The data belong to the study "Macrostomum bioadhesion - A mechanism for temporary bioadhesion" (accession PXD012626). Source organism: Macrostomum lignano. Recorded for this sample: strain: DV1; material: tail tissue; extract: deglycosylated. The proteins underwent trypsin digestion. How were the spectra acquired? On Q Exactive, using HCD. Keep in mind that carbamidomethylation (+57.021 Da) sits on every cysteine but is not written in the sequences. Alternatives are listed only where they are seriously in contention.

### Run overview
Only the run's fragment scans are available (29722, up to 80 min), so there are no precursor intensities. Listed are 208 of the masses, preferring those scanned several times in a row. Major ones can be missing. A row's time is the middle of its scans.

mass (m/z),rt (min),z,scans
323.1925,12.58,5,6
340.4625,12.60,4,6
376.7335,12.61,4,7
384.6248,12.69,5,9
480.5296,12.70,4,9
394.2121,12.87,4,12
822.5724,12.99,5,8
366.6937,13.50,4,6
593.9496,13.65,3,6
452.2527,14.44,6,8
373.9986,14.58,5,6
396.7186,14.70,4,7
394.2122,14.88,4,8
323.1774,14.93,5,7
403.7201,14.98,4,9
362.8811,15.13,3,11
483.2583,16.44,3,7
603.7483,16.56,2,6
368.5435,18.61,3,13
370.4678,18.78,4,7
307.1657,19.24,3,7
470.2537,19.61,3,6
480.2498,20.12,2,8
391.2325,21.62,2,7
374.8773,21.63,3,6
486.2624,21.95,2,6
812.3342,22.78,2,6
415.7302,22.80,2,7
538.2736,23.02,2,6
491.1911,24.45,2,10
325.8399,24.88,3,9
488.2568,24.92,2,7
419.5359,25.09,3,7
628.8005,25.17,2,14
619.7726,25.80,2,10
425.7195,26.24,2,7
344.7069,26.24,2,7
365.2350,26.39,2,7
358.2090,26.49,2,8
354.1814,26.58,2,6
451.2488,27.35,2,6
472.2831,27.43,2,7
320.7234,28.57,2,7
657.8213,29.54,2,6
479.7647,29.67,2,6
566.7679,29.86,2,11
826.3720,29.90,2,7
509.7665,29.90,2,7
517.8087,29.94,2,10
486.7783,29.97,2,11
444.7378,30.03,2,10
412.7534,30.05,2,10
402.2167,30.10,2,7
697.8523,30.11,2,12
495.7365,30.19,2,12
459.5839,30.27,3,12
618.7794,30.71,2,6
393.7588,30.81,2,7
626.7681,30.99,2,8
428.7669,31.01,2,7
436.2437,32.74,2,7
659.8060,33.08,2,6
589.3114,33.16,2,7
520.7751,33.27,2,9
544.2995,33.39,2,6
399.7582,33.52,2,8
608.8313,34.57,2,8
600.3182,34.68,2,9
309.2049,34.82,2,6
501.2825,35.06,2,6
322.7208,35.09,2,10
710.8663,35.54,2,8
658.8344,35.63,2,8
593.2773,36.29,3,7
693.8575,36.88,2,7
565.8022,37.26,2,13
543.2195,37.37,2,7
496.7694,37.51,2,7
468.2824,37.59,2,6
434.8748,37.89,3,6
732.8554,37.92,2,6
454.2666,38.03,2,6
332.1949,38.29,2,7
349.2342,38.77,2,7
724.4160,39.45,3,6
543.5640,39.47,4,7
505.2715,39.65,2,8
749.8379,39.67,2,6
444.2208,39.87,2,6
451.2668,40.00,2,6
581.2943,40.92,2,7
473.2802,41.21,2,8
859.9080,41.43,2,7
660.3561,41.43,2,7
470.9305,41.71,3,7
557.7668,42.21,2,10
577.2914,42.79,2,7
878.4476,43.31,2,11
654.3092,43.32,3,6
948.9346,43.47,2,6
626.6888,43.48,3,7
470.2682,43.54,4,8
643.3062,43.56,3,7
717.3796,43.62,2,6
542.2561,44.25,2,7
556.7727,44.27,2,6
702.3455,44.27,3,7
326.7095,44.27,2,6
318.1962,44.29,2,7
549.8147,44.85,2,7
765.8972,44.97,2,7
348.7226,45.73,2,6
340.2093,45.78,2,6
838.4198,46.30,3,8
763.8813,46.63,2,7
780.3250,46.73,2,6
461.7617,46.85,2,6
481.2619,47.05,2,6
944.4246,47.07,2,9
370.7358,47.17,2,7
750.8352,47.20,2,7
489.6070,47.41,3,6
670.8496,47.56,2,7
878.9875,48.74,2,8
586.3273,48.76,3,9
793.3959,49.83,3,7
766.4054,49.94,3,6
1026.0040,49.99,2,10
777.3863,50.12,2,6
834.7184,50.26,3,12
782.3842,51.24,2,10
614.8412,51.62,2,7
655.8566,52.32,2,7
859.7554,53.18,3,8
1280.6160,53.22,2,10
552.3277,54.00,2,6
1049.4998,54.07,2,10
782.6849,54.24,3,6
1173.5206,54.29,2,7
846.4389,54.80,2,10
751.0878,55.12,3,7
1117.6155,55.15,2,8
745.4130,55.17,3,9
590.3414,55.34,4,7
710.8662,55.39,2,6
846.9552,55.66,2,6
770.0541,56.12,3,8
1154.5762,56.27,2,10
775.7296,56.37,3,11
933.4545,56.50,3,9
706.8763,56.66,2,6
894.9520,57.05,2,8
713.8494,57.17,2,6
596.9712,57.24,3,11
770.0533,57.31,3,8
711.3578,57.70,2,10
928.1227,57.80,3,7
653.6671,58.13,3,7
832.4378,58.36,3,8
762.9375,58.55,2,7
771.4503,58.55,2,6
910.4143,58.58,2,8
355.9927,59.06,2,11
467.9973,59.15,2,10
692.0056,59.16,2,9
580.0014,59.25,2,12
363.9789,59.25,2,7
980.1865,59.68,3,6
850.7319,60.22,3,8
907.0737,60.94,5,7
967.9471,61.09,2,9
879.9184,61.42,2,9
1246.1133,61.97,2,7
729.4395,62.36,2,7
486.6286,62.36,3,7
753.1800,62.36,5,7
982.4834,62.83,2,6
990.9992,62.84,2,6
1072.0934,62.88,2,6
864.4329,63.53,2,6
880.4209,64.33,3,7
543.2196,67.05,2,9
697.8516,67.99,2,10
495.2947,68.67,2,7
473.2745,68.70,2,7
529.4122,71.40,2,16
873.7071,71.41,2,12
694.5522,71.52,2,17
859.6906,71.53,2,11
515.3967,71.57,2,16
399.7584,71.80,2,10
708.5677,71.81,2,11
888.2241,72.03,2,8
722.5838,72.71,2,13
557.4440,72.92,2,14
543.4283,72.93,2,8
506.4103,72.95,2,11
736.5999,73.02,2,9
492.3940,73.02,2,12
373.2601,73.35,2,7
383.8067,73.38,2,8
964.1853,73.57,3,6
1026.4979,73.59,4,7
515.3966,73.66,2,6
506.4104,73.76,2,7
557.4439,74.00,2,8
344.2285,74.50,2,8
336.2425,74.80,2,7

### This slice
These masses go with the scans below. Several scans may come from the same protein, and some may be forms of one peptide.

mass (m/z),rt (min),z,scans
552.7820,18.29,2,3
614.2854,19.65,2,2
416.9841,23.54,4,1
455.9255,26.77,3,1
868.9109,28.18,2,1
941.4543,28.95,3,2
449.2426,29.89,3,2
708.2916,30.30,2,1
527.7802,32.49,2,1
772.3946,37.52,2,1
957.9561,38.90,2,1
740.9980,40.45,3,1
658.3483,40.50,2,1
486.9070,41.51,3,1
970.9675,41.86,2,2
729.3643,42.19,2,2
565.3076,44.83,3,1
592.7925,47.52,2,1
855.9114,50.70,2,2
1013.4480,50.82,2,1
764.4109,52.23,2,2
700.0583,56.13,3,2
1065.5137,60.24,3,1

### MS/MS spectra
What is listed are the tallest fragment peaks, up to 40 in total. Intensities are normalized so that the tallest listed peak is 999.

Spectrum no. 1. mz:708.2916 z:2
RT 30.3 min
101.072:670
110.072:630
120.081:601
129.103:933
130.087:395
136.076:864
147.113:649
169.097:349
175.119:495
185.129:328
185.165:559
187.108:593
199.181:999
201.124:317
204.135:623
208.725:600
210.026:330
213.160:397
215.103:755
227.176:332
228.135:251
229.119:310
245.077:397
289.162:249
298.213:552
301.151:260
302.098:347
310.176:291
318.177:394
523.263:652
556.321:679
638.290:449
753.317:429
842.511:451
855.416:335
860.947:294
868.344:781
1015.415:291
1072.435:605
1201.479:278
Ions assigned:
175.119	y1 +R
289.162	y2 +N
523.263	y4 +AY
638.290	y5 +D
753.317	y6 +D
868.344	y7 +D
1015.415	y8 +F
1072.435	y9 +G
1201.479	y10 +E
215.103	b2 +VD
187.108	a2
302.098	int. DEG
120.081	imm(F)
136.076	imm(Y)
Candidate: VDEGFDDDAYNR
Certainty: almost certain, 99%

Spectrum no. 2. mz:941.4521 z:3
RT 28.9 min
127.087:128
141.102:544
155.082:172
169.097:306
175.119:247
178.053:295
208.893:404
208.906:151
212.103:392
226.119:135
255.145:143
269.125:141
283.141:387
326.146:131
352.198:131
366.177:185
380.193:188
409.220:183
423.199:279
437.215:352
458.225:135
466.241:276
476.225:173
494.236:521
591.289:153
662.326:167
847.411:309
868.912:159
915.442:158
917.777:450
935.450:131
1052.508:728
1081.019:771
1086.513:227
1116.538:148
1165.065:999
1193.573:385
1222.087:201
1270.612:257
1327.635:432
Ions assigned:
175.119	y1 +R
915.442	y11
458.225	y11²⁺
1086.513	y14 +GGG
1052.508	y26²⁺
1081.019	y27²⁺ +G
1116.538	y28²⁺ +A
1165.065	y29²⁺ +P
1193.573	y30²⁺ +G
1222.087	y31²⁺ +G
1270.612	y32²⁺ +P
1327.635	y34²⁺ +GG
917.777	y35³⁺ +P
169.097	b2 +AP
226.119	b3 +G
283.141	b4 +G
380.193	b5 +P
437.215	b6 +G
494.236	b7 +G
591.289	b8 +P
662.326	b9 +A
476.225	b7-H2O
141.102	a2
255.145	a4
352.198	a5
409.220	a6
466.241	a7
935.450	parent-H2O³⁺
127.087	int. PG-CO
155.082	int. PG
212.103	int. PGG
269.125	int. GGPG
326.146	int. PGGGG
366.177	int. PGGPG
423.199	int. PGGPGG
Candidate: APGGPGGPAGPGGRPGGPGPSTGGGPGGGGPGGFGR
Certainty: highly likely, 90%

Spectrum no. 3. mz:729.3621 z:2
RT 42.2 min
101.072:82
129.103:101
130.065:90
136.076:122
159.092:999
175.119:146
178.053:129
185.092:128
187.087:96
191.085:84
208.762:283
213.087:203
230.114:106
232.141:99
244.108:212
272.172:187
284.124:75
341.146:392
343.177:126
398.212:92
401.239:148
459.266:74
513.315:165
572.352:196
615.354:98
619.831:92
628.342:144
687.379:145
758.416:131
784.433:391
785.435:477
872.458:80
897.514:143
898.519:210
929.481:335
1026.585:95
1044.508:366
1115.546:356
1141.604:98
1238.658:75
Ions assigned:
175.119	y1 +R
232.141	y2 +G
459.266	y4 +NL
572.352	y5 +L
687.379	y6 +D
758.416	y7 +A
872.458	y8 +N
929.481	y9 +G
1044.508	y10 +D
1115.546	y11 +A
343.177	b3 +VGW
129.103	a2
244.108	int. GW
159.092	imm(W)
Candidate: VGWADGNADLNLGR
Certainty: almost certain, 99%
Apparently also in the isolation window: MSPDQLGVDLQPR, 2+, precursor 728.37. Ions: y2 272.172, y4 513.315, y5 628.342, y7 784.433, y8 897.514

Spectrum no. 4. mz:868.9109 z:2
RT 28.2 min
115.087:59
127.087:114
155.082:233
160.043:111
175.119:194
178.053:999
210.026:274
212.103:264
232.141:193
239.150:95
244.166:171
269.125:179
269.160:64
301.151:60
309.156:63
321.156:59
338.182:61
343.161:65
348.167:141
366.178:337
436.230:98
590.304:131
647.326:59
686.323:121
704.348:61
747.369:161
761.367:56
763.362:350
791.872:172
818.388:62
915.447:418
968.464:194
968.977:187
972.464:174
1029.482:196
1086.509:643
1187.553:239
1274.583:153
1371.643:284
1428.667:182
Against scan 2, this peptide measures about 1085.53 Da lighter. Shared peaks include scan 2's y1, y11 and y14.
Ions assigned:
175.119	y1 +R
232.141	y2 +G
436.230	y4 +GF
590.304	y6 +PG
647.326	y7 +G
704.348	y8 +G
761.367	y9 +G
818.388	y10 +G
915.447	y11 +P
972.464	y12 +G
1029.482	y13 +G
1086.509	y14 +G
1187.553	y15 +T
1274.583	y16 +S
1371.643	y17 +P
686.323	y17²⁺
1428.667	y18 +G
763.362	y19²⁺ +P
791.872	y20²⁺ +G
155.082	b2 +PG
212.103	b3 +G
309.156	b4 +P
366.178	b5 +G
348.167	b5-H2O
127.087	a2
338.182	a5
269.125	int. GGPG
343.161	int. GPST
Candidate: PGGPGPSTGGGPGGGGPGGFGR
Certainty: almost certain, 98%

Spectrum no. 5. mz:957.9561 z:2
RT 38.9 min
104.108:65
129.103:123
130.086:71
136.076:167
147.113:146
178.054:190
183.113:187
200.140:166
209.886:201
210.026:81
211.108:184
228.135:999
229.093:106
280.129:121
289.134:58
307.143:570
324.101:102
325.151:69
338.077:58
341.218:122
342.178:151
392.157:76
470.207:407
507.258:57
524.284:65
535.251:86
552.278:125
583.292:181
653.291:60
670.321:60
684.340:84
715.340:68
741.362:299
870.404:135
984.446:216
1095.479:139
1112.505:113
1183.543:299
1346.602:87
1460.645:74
Ions assigned:
147.113	y1 +K
307.143	y2 +C
470.207	y3 +Y
583.292	y4 +L
684.340	y5 +T
741.362	y6 +G
870.404	y7 +E
984.446	y8 +N
1112.505	y9 +Q
1183.543	y10 +A
1346.602	y11 +Y
1460.645	y12 +N
228.135	b2 +LN
341.218	b3 +L
129.103	y1-H2O
130.086	y1-NH3
289.134	y2-H2O
1095.479	y9-NH3
211.108	b2-NH3
552.278	b5-NH3
715.340	b6-NH3
200.140	a2
229.093	int. NN
324.101	int. YC
342.178	int. NLN
392.157	int. NNY
136.076	imm(Y)
Candidate: LNLNNYAQNEGTLYCK
Certainty: almost certain, 99%

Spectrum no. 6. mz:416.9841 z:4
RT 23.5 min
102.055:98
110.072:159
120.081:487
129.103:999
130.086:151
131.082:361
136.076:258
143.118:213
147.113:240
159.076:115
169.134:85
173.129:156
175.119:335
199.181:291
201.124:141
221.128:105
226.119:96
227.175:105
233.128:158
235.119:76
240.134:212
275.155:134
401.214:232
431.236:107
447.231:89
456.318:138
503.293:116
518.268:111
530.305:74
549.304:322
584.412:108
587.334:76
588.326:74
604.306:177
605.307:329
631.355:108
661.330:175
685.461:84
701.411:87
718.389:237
Ions assigned:
147.113	y1 +K
549.304	y5
275.155	y5²⁺
159.076	b2 +SA
129.103	y1-H2O
130.086	y1-NH3
131.082	a2
588.326	int. PQKPH
701.411	int. PQKPHI
102.055	imm(E)
110.072	imm(H)
120.081	imm(F)
Candidate: SAEKPQKPHIPGTFK
Certainty: about even, 60%
Not ruled out: another sequence or form (about even, 40%)

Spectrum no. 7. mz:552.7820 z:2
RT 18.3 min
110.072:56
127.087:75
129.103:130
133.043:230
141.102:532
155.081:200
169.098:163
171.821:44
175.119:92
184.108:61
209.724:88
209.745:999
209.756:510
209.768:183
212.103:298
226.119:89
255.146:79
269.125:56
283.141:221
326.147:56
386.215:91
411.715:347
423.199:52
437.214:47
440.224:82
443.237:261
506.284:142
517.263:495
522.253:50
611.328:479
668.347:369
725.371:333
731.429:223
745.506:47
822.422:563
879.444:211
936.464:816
Against scan 2, this peptide measures about 1717.79 Da lighter. Recurring here: scan 2's b2, b3, b4, b6 and y1. Shifted by that mass, divided by the ion's charge: that scan's y32²⁺ to 411.715 (y10²⁺ here).
Ions assigned:
175.119	y1 +R
386.215	y4 +PGG
443.237	y5 +G
611.328	y7 +PA
668.347	y8 +G
725.371	y9 +G
822.422	y10 +P
411.715	y10²⁺
879.444	y11 +G
440.224	y11²⁺
936.464	y12 +G
517.263	y13²⁺ +P
169.098	b2 +AP
226.119	b3 +G
283.141	b4 +G
437.214	b6 +PG
141.102	a2
255.146	a4
127.087	int. PG-CO
155.081	int. PG
212.103	int. PGG
269.125	int. GGPG
423.199	int. PGGPGG
Candidate: APGGPGGPAGPGGR
Certainty: almost certain, 99%

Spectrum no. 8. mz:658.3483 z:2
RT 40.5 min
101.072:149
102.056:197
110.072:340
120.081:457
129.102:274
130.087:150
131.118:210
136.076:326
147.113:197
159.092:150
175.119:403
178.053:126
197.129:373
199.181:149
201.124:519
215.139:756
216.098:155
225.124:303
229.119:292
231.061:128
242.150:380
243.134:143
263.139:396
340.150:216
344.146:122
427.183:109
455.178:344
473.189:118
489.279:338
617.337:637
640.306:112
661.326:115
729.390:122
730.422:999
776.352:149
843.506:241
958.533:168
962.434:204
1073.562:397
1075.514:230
Ions assigned:
175.119	y1 +R
489.279	y4 +SQV
617.337	y5 +Q
730.422	y6 +I
843.506	y7 +I
958.533	y8 +D
1073.562	y9 +D
243.134	b2 +EL
473.189	b4 +DD
225.124	b2-H2O
340.150	b3-H2O
455.178	b4-H2O
102.056	a1
215.139	a2
201.124	int. LD-CO
216.098	int. QS
229.119	int. LD
231.061	int. DD
242.150	int. IQ
344.146	int. LDD
101.072	imm(Q)
Candidate: ELDDIIQSQVR
Certainty: almost certain, 99%

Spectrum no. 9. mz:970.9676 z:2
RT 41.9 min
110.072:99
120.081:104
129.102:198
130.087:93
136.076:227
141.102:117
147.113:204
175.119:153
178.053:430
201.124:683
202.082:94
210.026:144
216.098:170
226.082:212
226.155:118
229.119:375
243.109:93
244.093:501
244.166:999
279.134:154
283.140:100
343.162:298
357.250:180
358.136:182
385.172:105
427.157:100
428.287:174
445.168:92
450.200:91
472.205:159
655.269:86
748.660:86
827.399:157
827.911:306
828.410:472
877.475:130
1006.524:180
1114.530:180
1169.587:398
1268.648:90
Ions assigned:
147.113	y1 +K
244.166	y2 +P
357.250	y3 +L
428.287	y4 +A
877.475	y8
1006.524	y9 +E
1169.587	y10 +Y
1268.648	y11 +V
229.119	b2 +DI
343.162	b3 +N
472.205	b4 +E
129.102	y1-H2O
130.087	y1-NH3
226.155	y2-H2O
655.269	b6-H2O
201.124	a2
202.082	int. NS
216.098	int. NT
226.082	int. NE-H2O
244.093	int. NE
358.136	int. NEN
445.168	int. NENS
450.200	int. ANTY
136.076	imm(Y)
Candidate: DINENSVYEANTYALPK
Certainty: almost certain, 99%

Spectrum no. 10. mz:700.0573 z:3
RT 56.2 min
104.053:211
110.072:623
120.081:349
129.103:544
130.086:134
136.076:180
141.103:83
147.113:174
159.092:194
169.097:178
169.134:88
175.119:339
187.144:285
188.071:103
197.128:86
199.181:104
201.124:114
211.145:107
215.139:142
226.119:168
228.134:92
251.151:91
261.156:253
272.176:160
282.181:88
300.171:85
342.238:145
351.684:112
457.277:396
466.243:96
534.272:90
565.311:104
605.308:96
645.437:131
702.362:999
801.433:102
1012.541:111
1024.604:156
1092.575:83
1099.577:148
Ions assigned:
147.113	y1 +K
261.156	y2 +N
457.277	y4 +PV
215.139	b2 +TL
466.243	b4 +NH
565.311	b5 +V
1092.575	b10
129.103	y1-H2O
130.086	y1-NH3
197.128	b2-H2O
187.144	a2
211.145	int. IP
228.134	int. LN
251.151	int. LH
272.176	int. WI-CO
300.171	int. WI
110.072	imm(H)
159.092	imm(W)
Candidate: TLNHVLDALDLHWIPVNK
Certainty: highly likely, 90%

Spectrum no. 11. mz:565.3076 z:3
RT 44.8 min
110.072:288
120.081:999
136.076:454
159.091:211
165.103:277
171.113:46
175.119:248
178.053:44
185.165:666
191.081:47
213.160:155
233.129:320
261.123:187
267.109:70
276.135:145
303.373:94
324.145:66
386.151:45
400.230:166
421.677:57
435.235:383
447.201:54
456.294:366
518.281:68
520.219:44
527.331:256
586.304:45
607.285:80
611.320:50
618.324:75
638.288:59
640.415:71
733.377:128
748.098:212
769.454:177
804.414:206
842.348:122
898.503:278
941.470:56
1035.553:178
Ions assigned:
175.119	y1 +R
456.294	y4 +PAI
527.331	y5 +A
640.415	y6 +I
769.454	y7 +E
898.503	y8 +E
1035.553	y9 +H
518.281	y9²⁺
611.320	y10²⁺ +W
213.160	b2 +VL
185.165	a2
233.129	int. PY-CO
261.123	int. PY
267.109	int. HE
324.145	int. WH
447.201	int. PYW
842.348	int. PYWHEE
110.072	imm(H)
136.076	imm(Y)
159.091	imm(W)
Candidate: VLPYWHEEIAPAIR
Certainty: almost certain, 99%

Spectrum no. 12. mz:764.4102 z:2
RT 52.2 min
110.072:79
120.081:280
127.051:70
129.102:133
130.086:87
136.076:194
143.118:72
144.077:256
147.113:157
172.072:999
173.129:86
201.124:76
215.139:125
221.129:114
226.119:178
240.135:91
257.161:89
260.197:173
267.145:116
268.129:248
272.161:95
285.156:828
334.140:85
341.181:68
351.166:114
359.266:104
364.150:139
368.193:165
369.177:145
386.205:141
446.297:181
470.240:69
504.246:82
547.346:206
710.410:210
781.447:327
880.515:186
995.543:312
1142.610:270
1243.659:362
Ions assigned:
147.113	y1 +K
260.197	y2 +L
359.266	y3 +V
446.297	y4 +S
547.346	y5 +T
710.410	y6 +Y
781.447	y7 +A
880.515	y8 +V
995.543	y9 +D
1142.610	y10 +F
1243.659	y11 +T
172.072	b2 +NG
285.156	b3 +L
386.205	b4 +T
129.102	y1-H2O
130.086	y1-NH3
267.145	b3-H2O
268.129	b3-NH3
368.193	b4-H2O
369.177	b4-NH3
144.077	a2
257.161	a3
215.139	int. LT
272.161	int. GLT
364.150	int. TFD
120.081	imm(F)
136.076	imm(Y)
Candidate: NGLTFDVAYTSVLK
Certainty: almost certain, 99%

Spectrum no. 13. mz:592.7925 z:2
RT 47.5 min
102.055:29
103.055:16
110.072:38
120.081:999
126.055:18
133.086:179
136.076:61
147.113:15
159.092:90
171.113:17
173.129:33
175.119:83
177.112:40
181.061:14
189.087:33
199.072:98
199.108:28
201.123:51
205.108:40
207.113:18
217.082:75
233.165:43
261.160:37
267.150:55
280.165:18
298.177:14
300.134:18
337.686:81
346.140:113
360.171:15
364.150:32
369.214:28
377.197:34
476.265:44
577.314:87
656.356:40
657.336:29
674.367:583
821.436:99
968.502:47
Ions assigned:
175.119	y1 +R
377.197	y3 +AM
476.265	y4 +V
577.314	y5 +T
674.367	y6 +P
337.686	y6²⁺
821.436	y7 +F
968.502	y8 +F
217.082	b2 +ES
364.150	b3 +F
360.171	y3-NH3
656.356	y6-H2O
657.336	y6-NH3
199.072	b2-H2O
346.140	b3-H2O
102.055	a1
189.087	a2
171.113	int. VA
173.129	int. TV-CO
199.108	int. PT
201.123	int. TV
280.165	int. PTV-H2O
298.177	int. PTV
369.214	int. PTVA
120.081	imm(F)
Candidate: ESFFPTVAMR
Certainty: almost certain, 99%

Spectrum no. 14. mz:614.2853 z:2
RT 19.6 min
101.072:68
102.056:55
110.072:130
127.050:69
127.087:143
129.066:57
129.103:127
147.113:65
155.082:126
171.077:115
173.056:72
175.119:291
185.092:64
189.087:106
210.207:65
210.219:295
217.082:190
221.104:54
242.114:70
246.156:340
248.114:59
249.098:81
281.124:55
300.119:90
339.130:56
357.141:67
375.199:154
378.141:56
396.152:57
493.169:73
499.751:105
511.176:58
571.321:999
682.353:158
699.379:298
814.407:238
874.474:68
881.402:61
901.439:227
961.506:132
Ions assigned:
175.119	y1 +R
246.156	y2 +A
375.199	y3 +E
571.321	y5 +PV
699.379	y6 +Q
814.407	y7 +D
901.439	y8 +S
499.751	y9²⁺ +P
173.056	b2 +GD
682.353	y6-NH3
396.152	b5-H2O
511.176	b6-H2O
127.087	int. GP-CO
155.082	int. GP
185.092	int. PS
242.114	int. GPS
300.119	int. PSD
357.141	int. DGPS
101.072	imm(Q)
102.056	imm(E)
Candidate: GDGPSDQPVEAR
Certainty: almost certain, 99%

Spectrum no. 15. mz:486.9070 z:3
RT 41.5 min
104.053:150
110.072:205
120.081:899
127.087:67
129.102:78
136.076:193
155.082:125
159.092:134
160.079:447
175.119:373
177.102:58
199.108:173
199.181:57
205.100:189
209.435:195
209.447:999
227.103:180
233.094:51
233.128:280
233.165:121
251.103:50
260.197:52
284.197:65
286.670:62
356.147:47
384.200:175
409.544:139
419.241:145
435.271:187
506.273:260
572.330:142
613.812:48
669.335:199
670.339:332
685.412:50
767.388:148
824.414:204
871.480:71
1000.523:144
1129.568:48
Ions assigned:
175.119	y1 +R
435.271	y3 +FL
572.330	y4 +H
286.670	y4²⁺
685.412	y5 +L
871.480	y7 +AD
1000.523	y8 +E
1129.568	y9 +E
613.812	y10²⁺ +P
409.544	y10³⁺
233.094	b2 +MT
205.100	a2
356.147	int. PEE
104.053	imm(M)
110.072	imm(H)
120.081	imm(F)
Candidate: MTPEEADLHFLR
Certainty: almost certain, 99%

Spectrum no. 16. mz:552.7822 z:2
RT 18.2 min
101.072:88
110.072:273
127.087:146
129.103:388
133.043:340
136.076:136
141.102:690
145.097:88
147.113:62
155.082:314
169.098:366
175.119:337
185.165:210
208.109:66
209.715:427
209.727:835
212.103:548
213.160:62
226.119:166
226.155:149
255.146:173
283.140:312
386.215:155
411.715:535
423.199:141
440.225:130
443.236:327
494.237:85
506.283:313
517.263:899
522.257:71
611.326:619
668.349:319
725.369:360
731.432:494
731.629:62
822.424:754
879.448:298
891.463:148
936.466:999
Same precursor as scan 7 and at about the same time. Shared peaks include that scan's y8, y9, y10, y10²⁺, y11, y11²⁺, y12 and y13²⁺.
Ions assigned:
175.119	y1 +R
386.215	y4 +PGG
443.236	y5 +G
611.326	y7 +PA
668.349	y8 +G
725.369	y9 +G
822.424	y10 +P
411.715	y10²⁺
879.448	y11 +G
440.225	y11²⁺
936.466	y12 +G
517.263	y13²⁺ +P
169.098	b2 +AP
226.119	b3 +G
283.140	b4 +G
494.237	b7 +PGG
208.109	b3-H2O
141.102	a2
255.146	a4
127.087	int. PG-CO
155.082	int. PG
212.103	int. PGG
423.199	int. PGGPGG
Candidate: APGGPGGPAGPGGR
Certainty: almost certain, 99%

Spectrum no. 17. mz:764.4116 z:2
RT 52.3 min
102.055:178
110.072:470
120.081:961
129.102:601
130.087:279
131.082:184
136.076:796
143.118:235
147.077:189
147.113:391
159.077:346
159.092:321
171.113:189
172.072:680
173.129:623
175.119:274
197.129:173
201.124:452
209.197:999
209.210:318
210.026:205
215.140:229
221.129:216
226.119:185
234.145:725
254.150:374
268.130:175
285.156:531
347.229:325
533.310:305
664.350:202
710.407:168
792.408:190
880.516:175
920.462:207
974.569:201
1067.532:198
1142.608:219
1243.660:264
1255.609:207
The same precursor as scan 12 and at about the same time. The peaks in common include that scan's b2, b3, y1, y6, y8, y10 and y11.
Ions assigned:
147.113	y1 +K
710.407	y6
880.516	y8 +VA
1142.608	y10 +FD
1243.660	y11 +T
172.072	b2 +NG
285.156	b3 +L
129.102	y1-H2O
130.087	y1-NH3
268.130	b3-NH3
120.081	imm(F)
136.076	imm(Y)
Candidate: NGLTFDVAYTSVLK
Certainty: highly likely, 90%

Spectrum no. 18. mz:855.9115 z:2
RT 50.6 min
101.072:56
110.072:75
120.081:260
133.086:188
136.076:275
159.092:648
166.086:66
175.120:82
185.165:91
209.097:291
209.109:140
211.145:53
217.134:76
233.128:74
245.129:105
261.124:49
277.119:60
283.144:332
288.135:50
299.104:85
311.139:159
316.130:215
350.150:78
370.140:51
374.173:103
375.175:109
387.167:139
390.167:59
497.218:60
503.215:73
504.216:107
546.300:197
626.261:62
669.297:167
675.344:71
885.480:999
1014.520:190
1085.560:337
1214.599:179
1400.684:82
Ions assigned:
175.120	y1 +R
546.300	y6
675.344	y7 +E
885.480	y9 +PL
1014.520	y10 +E
1085.560	y11 +A
1214.599	y12 +E
1400.684	y13 +W
311.139	b2 +FY
497.218	b3 +W
626.261	b4 +E
283.144	a2
211.145	int. PL
288.135	int. WE-CO
316.130	int. WE
350.150	int. YW
387.167	int. WEA
120.081	imm(F)
136.076	imm(Y)
159.092	imm(W)
Candidate: FYWEAEPLESGGLGR
Certainty: almost certain, 99%

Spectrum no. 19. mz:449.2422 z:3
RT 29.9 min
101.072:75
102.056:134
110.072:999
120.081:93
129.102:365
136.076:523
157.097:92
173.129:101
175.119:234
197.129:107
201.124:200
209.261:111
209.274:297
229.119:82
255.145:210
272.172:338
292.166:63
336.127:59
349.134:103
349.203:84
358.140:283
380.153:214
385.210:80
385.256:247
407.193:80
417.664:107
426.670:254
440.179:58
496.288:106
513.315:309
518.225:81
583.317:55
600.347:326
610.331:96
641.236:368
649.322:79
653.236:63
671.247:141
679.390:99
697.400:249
Ions assigned:
175.119	y1 +R
272.172	y2 +P
385.256	y3 +L
513.315	y4 +Q
600.347	y5 +S
697.400	y6 +P
349.203	y6²⁺
292.166	b2 +YK
407.193	b3 +D
649.322	b5 +LE
255.145	y2-NH3
496.288	y4-NH3
583.317	y5-NH3
679.390	y6-H2O
101.072	imm(Q)
102.056	imm(E)
136.076	imm(Y)
Candidate: YKDLEPSQLPR
Certainty: almost certain, 98%

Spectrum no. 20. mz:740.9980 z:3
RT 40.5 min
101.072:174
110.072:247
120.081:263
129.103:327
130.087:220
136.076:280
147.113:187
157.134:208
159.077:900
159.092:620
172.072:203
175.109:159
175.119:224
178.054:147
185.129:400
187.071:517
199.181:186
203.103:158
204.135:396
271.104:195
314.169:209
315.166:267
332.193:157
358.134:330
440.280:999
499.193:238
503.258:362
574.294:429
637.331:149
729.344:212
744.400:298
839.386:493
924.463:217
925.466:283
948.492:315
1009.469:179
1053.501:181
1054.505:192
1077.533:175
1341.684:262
Ions assigned:
147.113	y1 +K
204.135	y2 +G
332.193	y3 +Q
503.258	y5 +GN
574.294	y6 +A
744.400	y8 +GL
948.492	y10 +GF
1077.533	y11 +E
729.344	y15²⁺
839.386	y17²⁺ +GY
187.071	b2 +DA
358.134	b4 +NG
129.103	y1-H2O
130.087	y1-NH3
315.166	y3-NH3
159.077	a2
157.134	int. LA-CO
172.072	int. NG
185.129	int. LA
101.072	imm(Q)
110.072	imm(H)
120.081	imm(F)
136.076	imm(Y)
159.092	imm(W)
Candidate: DANGWGYGADHEGFGLAGNQGK
Certainty: almost certain, 99%

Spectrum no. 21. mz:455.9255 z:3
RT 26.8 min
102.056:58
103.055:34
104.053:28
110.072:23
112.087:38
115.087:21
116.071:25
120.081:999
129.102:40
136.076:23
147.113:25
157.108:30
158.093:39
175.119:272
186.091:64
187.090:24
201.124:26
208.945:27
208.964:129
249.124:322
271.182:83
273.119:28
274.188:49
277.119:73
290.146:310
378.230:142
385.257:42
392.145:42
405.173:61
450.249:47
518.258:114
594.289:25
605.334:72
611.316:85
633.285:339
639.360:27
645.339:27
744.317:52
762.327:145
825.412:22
Ions assigned:
175.119	y1 +R
385.257	y3 +PI
271.182	y4²⁺ +R
378.230	y6²⁺ +VD
605.334	y10²⁺
611.316	b5
825.412	b7 +VD
157.108	y1-H2O
158.093	y1-NH3
639.360	y5-NH3
594.289	b5-NH3
450.249	parent-NH3³⁺
102.056	imm(E)
112.087	imm(R-NH3)
Candidate: RPELDVDRPIR
Certainty: almost certain, 99%

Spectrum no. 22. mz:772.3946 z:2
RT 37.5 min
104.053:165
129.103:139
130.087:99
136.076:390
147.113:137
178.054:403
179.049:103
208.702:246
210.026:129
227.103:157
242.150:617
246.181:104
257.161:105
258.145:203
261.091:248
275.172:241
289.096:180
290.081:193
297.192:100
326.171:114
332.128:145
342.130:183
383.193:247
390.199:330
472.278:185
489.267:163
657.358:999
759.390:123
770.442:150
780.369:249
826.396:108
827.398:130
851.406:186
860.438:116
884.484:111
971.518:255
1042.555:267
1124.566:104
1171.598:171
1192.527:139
Ions assigned:
147.113	y1 +K
275.172	y2 +Q
390.199	y3 +D
489.267	y4 +V
657.358	y6 +PA
770.442	y7 +L
884.484	y8 +N
971.518	y9 +S
1042.555	y10 +A
1171.598	y11 +E
242.150	b3 +AGI
129.103	y1-H2O
130.087	y1-NH3
257.161	y2-H2O
258.145	y2-NH3
261.091	int. ME
332.128	int. MEA
383.193	int. PAVD
104.053	imm(M)
Candidate: AGIMEASNLPAVDQK
Certainty: almost certain, 99%

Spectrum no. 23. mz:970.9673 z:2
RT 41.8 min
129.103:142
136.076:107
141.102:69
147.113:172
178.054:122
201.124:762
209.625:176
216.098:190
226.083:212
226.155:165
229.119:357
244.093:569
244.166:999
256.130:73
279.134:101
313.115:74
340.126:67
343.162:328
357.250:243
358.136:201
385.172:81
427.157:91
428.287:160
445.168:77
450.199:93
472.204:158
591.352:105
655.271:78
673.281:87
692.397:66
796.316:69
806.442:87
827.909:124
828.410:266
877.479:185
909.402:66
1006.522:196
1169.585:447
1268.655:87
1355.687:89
The same precursor as scan 9 and at about the same time. Shared peaks include scan 9's y1, y2, y3, y4, y8, y9, y10 and y11.
Ions assigned:
147.113	y1 +K
244.166	y2 +P
357.250	y3 +L
428.287	y4 +A
591.352	y5 +Y
692.397	y6 +T
806.442	y7 +N
877.479	y8 +A
1006.522	y9 +E
1169.585	y10 +Y
1268.655	y11 +V
1355.687	y12 +S
229.119	b2 +DI
343.162	b3 +N
472.204	b4 +E
673.281	b6 +NS
129.103	y1-H2O
226.155	y2-H2O
655.271	b6-H2O
201.124	a2
216.098	int. NT
226.083	int. NE-H2O
244.093	int. NE
340.126	int. NEN-H2O
358.136	int. NEN
445.168	int. NENS
450.199	int. ANTY
136.076	imm(Y)
Candidate: DINENSVYEANTYALPK
Certainty: almost certain, 99%

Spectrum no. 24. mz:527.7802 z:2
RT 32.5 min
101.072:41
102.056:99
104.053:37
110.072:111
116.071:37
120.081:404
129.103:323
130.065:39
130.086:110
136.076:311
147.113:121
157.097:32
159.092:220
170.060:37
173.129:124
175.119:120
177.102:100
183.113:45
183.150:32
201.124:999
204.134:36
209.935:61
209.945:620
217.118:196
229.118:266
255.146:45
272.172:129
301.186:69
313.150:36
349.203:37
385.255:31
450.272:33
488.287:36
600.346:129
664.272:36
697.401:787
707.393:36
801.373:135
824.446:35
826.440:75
Relative to scan 19, the neutral mass is about 291.16 Da lighter. Shared peaks include that scan's y1, y2, y3, y5, y6 and y6²⁺.
Ions assigned:
175.119	y1 +R
272.172	y2 +P
385.255	y3 +L
600.346	y5 +SQ
697.401	y6 +P
349.203	y6²⁺
826.440	y7 +E
229.118	b2 +DL
255.146	y2-NH3
201.124	a2
313.150	int. PSQ
101.072	imm(Q)
102.056	imm(E)
Candidate: DLEPSQLPR
Certainty: almost certain, 99%

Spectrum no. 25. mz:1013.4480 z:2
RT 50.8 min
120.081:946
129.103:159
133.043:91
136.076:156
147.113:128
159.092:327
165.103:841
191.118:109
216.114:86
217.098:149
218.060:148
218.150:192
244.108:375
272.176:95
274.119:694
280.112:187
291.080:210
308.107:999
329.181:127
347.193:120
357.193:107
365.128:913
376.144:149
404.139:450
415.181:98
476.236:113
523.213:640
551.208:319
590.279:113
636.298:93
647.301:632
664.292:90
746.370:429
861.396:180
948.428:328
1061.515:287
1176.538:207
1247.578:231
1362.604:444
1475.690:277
Ions assigned:
147.113	y1 +K
218.150	y2 +A
347.193	y3 +E
476.236	y4 +E
590.279	y5 +N
647.301	y6 +G
746.370	y7 +V
861.396	y8 +D
948.428	y9 +S
1061.515	y10 +L
1176.538	y11 +D
1247.578	y12 +A
1362.604	y13 +D
1475.690	y14 +I
308.107	b2 +FC
365.128	b3 +G
551.208	b4 +W
664.292	b5 +I
129.103	y1-H2O
329.181	y3-H2O
280.112	a2
523.213	a4
636.298	a5
216.114	int. GW-CO
218.060	int. CG
244.108	int. GW
357.193	int. GWI
404.139	int. CGW
415.181	int. IDAD
120.081	imm(F)
133.043	imm(C(cam))
159.092	imm(W)
Candidate: FCGWIDADLSDVGNEEAK
Certainty: almost certain, 99%

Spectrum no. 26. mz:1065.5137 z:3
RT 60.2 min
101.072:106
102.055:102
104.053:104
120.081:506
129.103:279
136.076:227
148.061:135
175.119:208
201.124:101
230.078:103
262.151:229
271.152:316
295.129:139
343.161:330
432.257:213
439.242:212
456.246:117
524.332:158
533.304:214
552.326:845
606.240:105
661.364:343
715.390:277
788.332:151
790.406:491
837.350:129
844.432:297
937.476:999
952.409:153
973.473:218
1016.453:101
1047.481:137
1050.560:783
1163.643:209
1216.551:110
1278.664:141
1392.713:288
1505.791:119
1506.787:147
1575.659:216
Ions assigned:
175.119	y1 +R
262.151	y2 +S
432.257	y4 +GL
533.304	y5 +T
661.364	y6 +Q
790.406	y7 +E
937.476	y8 +F
1050.560	y9 +I
1163.643	y10 +I
1278.664	y11 +D
1392.713	y12 +N
1505.791	y13 +L
271.152	b2 +RN
439.242	b4 +PA
552.326	b5 +I
715.390	b6 +Y
844.432	b7 +E
973.473	b8 +E
1216.551	b11 +GGE
1575.659	b14 +EDD
788.332	b14²⁺
524.332	a5
201.124	int. LS
230.078	int. ND
343.161	int. LND
456.246	int. DILN
101.072	imm(Q)
102.055	imm(E)
120.081	imm(F)
136.076	imm(Y)
1506.787	y13 13C
Candidate: RNPAIYEEGGEEDDILNDIIFEQTGLSR with an M+1 precursor
Certainty: highly likely, 90%
Not ruled out: RNPAIYEEGGEEDDILN(deam)DIIFEQTGLSR (less likely, 10%)

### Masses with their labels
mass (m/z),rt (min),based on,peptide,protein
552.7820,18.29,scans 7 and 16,APGGPGGPAGPGGR,40S ribosomal protein S26 (A0A267E2C9)
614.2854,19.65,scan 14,GDGPSDQPVEAR,FERM domain-containing protein (A0A267EMU6)
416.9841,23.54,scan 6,SAEKPQKPHIPGTFK (uncertain),"FERM domain-containing protein (A0A267EMU6), if the peptide is right"
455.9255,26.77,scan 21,RPELDVDRPIR,FERM domain-containing protein (A0A267EMU6)
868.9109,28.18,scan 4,PGGPGPSTGGGPGGGGPGGFGR,40S ribosomal protein S26 (A0A267E2C9)
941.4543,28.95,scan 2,APGGPGGPAGPGGRPGGPGPSTGGGPGGGGPGGFGR,40S ribosomal protein S26 (A0A267E2C9)
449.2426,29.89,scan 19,YKDLEPSQLPR,Phosphoglycerate mutase (A0A267EKS2)
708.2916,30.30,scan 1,VDEGFDDDAYNR,FERM domain-containing protein (A0A267EMU6)
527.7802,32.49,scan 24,DLEPSQLPR,Phosphoglycerate mutase (A0A267EKS2)
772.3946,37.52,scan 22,AGIMEASNLPAVDQK,FERM domain-containing protein (A0A267EMU6)
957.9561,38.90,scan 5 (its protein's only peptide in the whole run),LNLNNYAQNEGTLYCK,Down syndrome cell adhesion molecule-like protein Dscam2 (A0A1I8H9K4) (rests on one peptide)
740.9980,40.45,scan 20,DANGWGYGADHEGFGLAGNQGK,FERM domain-containing protein (A0A267EMU6)
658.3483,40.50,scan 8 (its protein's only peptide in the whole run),ELDDIIQSQVR,Aldolase_II domain-containing protein (A0A1I8HZD1) (rests on one peptide)
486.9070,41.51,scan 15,MTPEEADLHFLR,FERM domain-containing protein (A0A267EMU6)
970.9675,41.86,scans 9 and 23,DINENSVYEANTYALPK,40S ribosomal protein S26 (A0A267E2C9)
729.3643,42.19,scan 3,VGWADGNADLNLGR,FERM domain-containing protein (A0A267EMU6)
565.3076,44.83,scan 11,VLPYWHEEIAPAIR,Phosphoglycerate mutase (A0A267EKS2)
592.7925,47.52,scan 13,ESFFPTVAMR,FERM domain-containing protein (A0A267EMU6)
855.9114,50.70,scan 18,FYWEAEPLESGGLGR,FERM domain-containing protein (A0A267EMU6)
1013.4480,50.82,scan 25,FCGWIDADLSDVGNEEAK,Phosphoglycerate mutase (A0A267EKS2)
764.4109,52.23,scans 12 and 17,NGLTFDVAYTSVLK,Phosphoglycerate mutase (A0A267EKS2)
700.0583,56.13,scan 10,TLNHVLDALDLHWIPVNK,Phosphoglycerate mutase (A0A267EKS2)
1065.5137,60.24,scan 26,RNPAIYEEGGEEDDILNDIIFEQTGLSR with an M+1 precursor,FERM domain-containing protein (A0A267EMU6)

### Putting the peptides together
- Scans 1, 3, 13, 14, 15, 18, 20, 21, 22 and 26: 10 peptides of FERM domain-containing protein (BOX15_Mlig026758g1, A0A267EMU6). These scans cover residues 246-257, 419-430, 477-487, 544-569, 758-772, 787-808, 862-871, 909-923 and 1041-1068 of its 1098 residues. Scan 6 may belong here too.
- Scans 2, 4, 7, 9, 16 and 23: 4 peptides of 40S ribosomal protein S26 (BOX15_Mlig020824g1, A0A267E2C9). These scans cover residues 55-71 and 114-149 of its 150 residues.
- Scans 10, 11, 12, 17, 19, 24 and 25: 6 peptides of Phosphoglycerate mutase (BOX15_Mlig015371g1, A0A267EKS2). These scans cover residues 30-47, 56-69, 74-91, 148-158 and 169-182 of its 258 residues.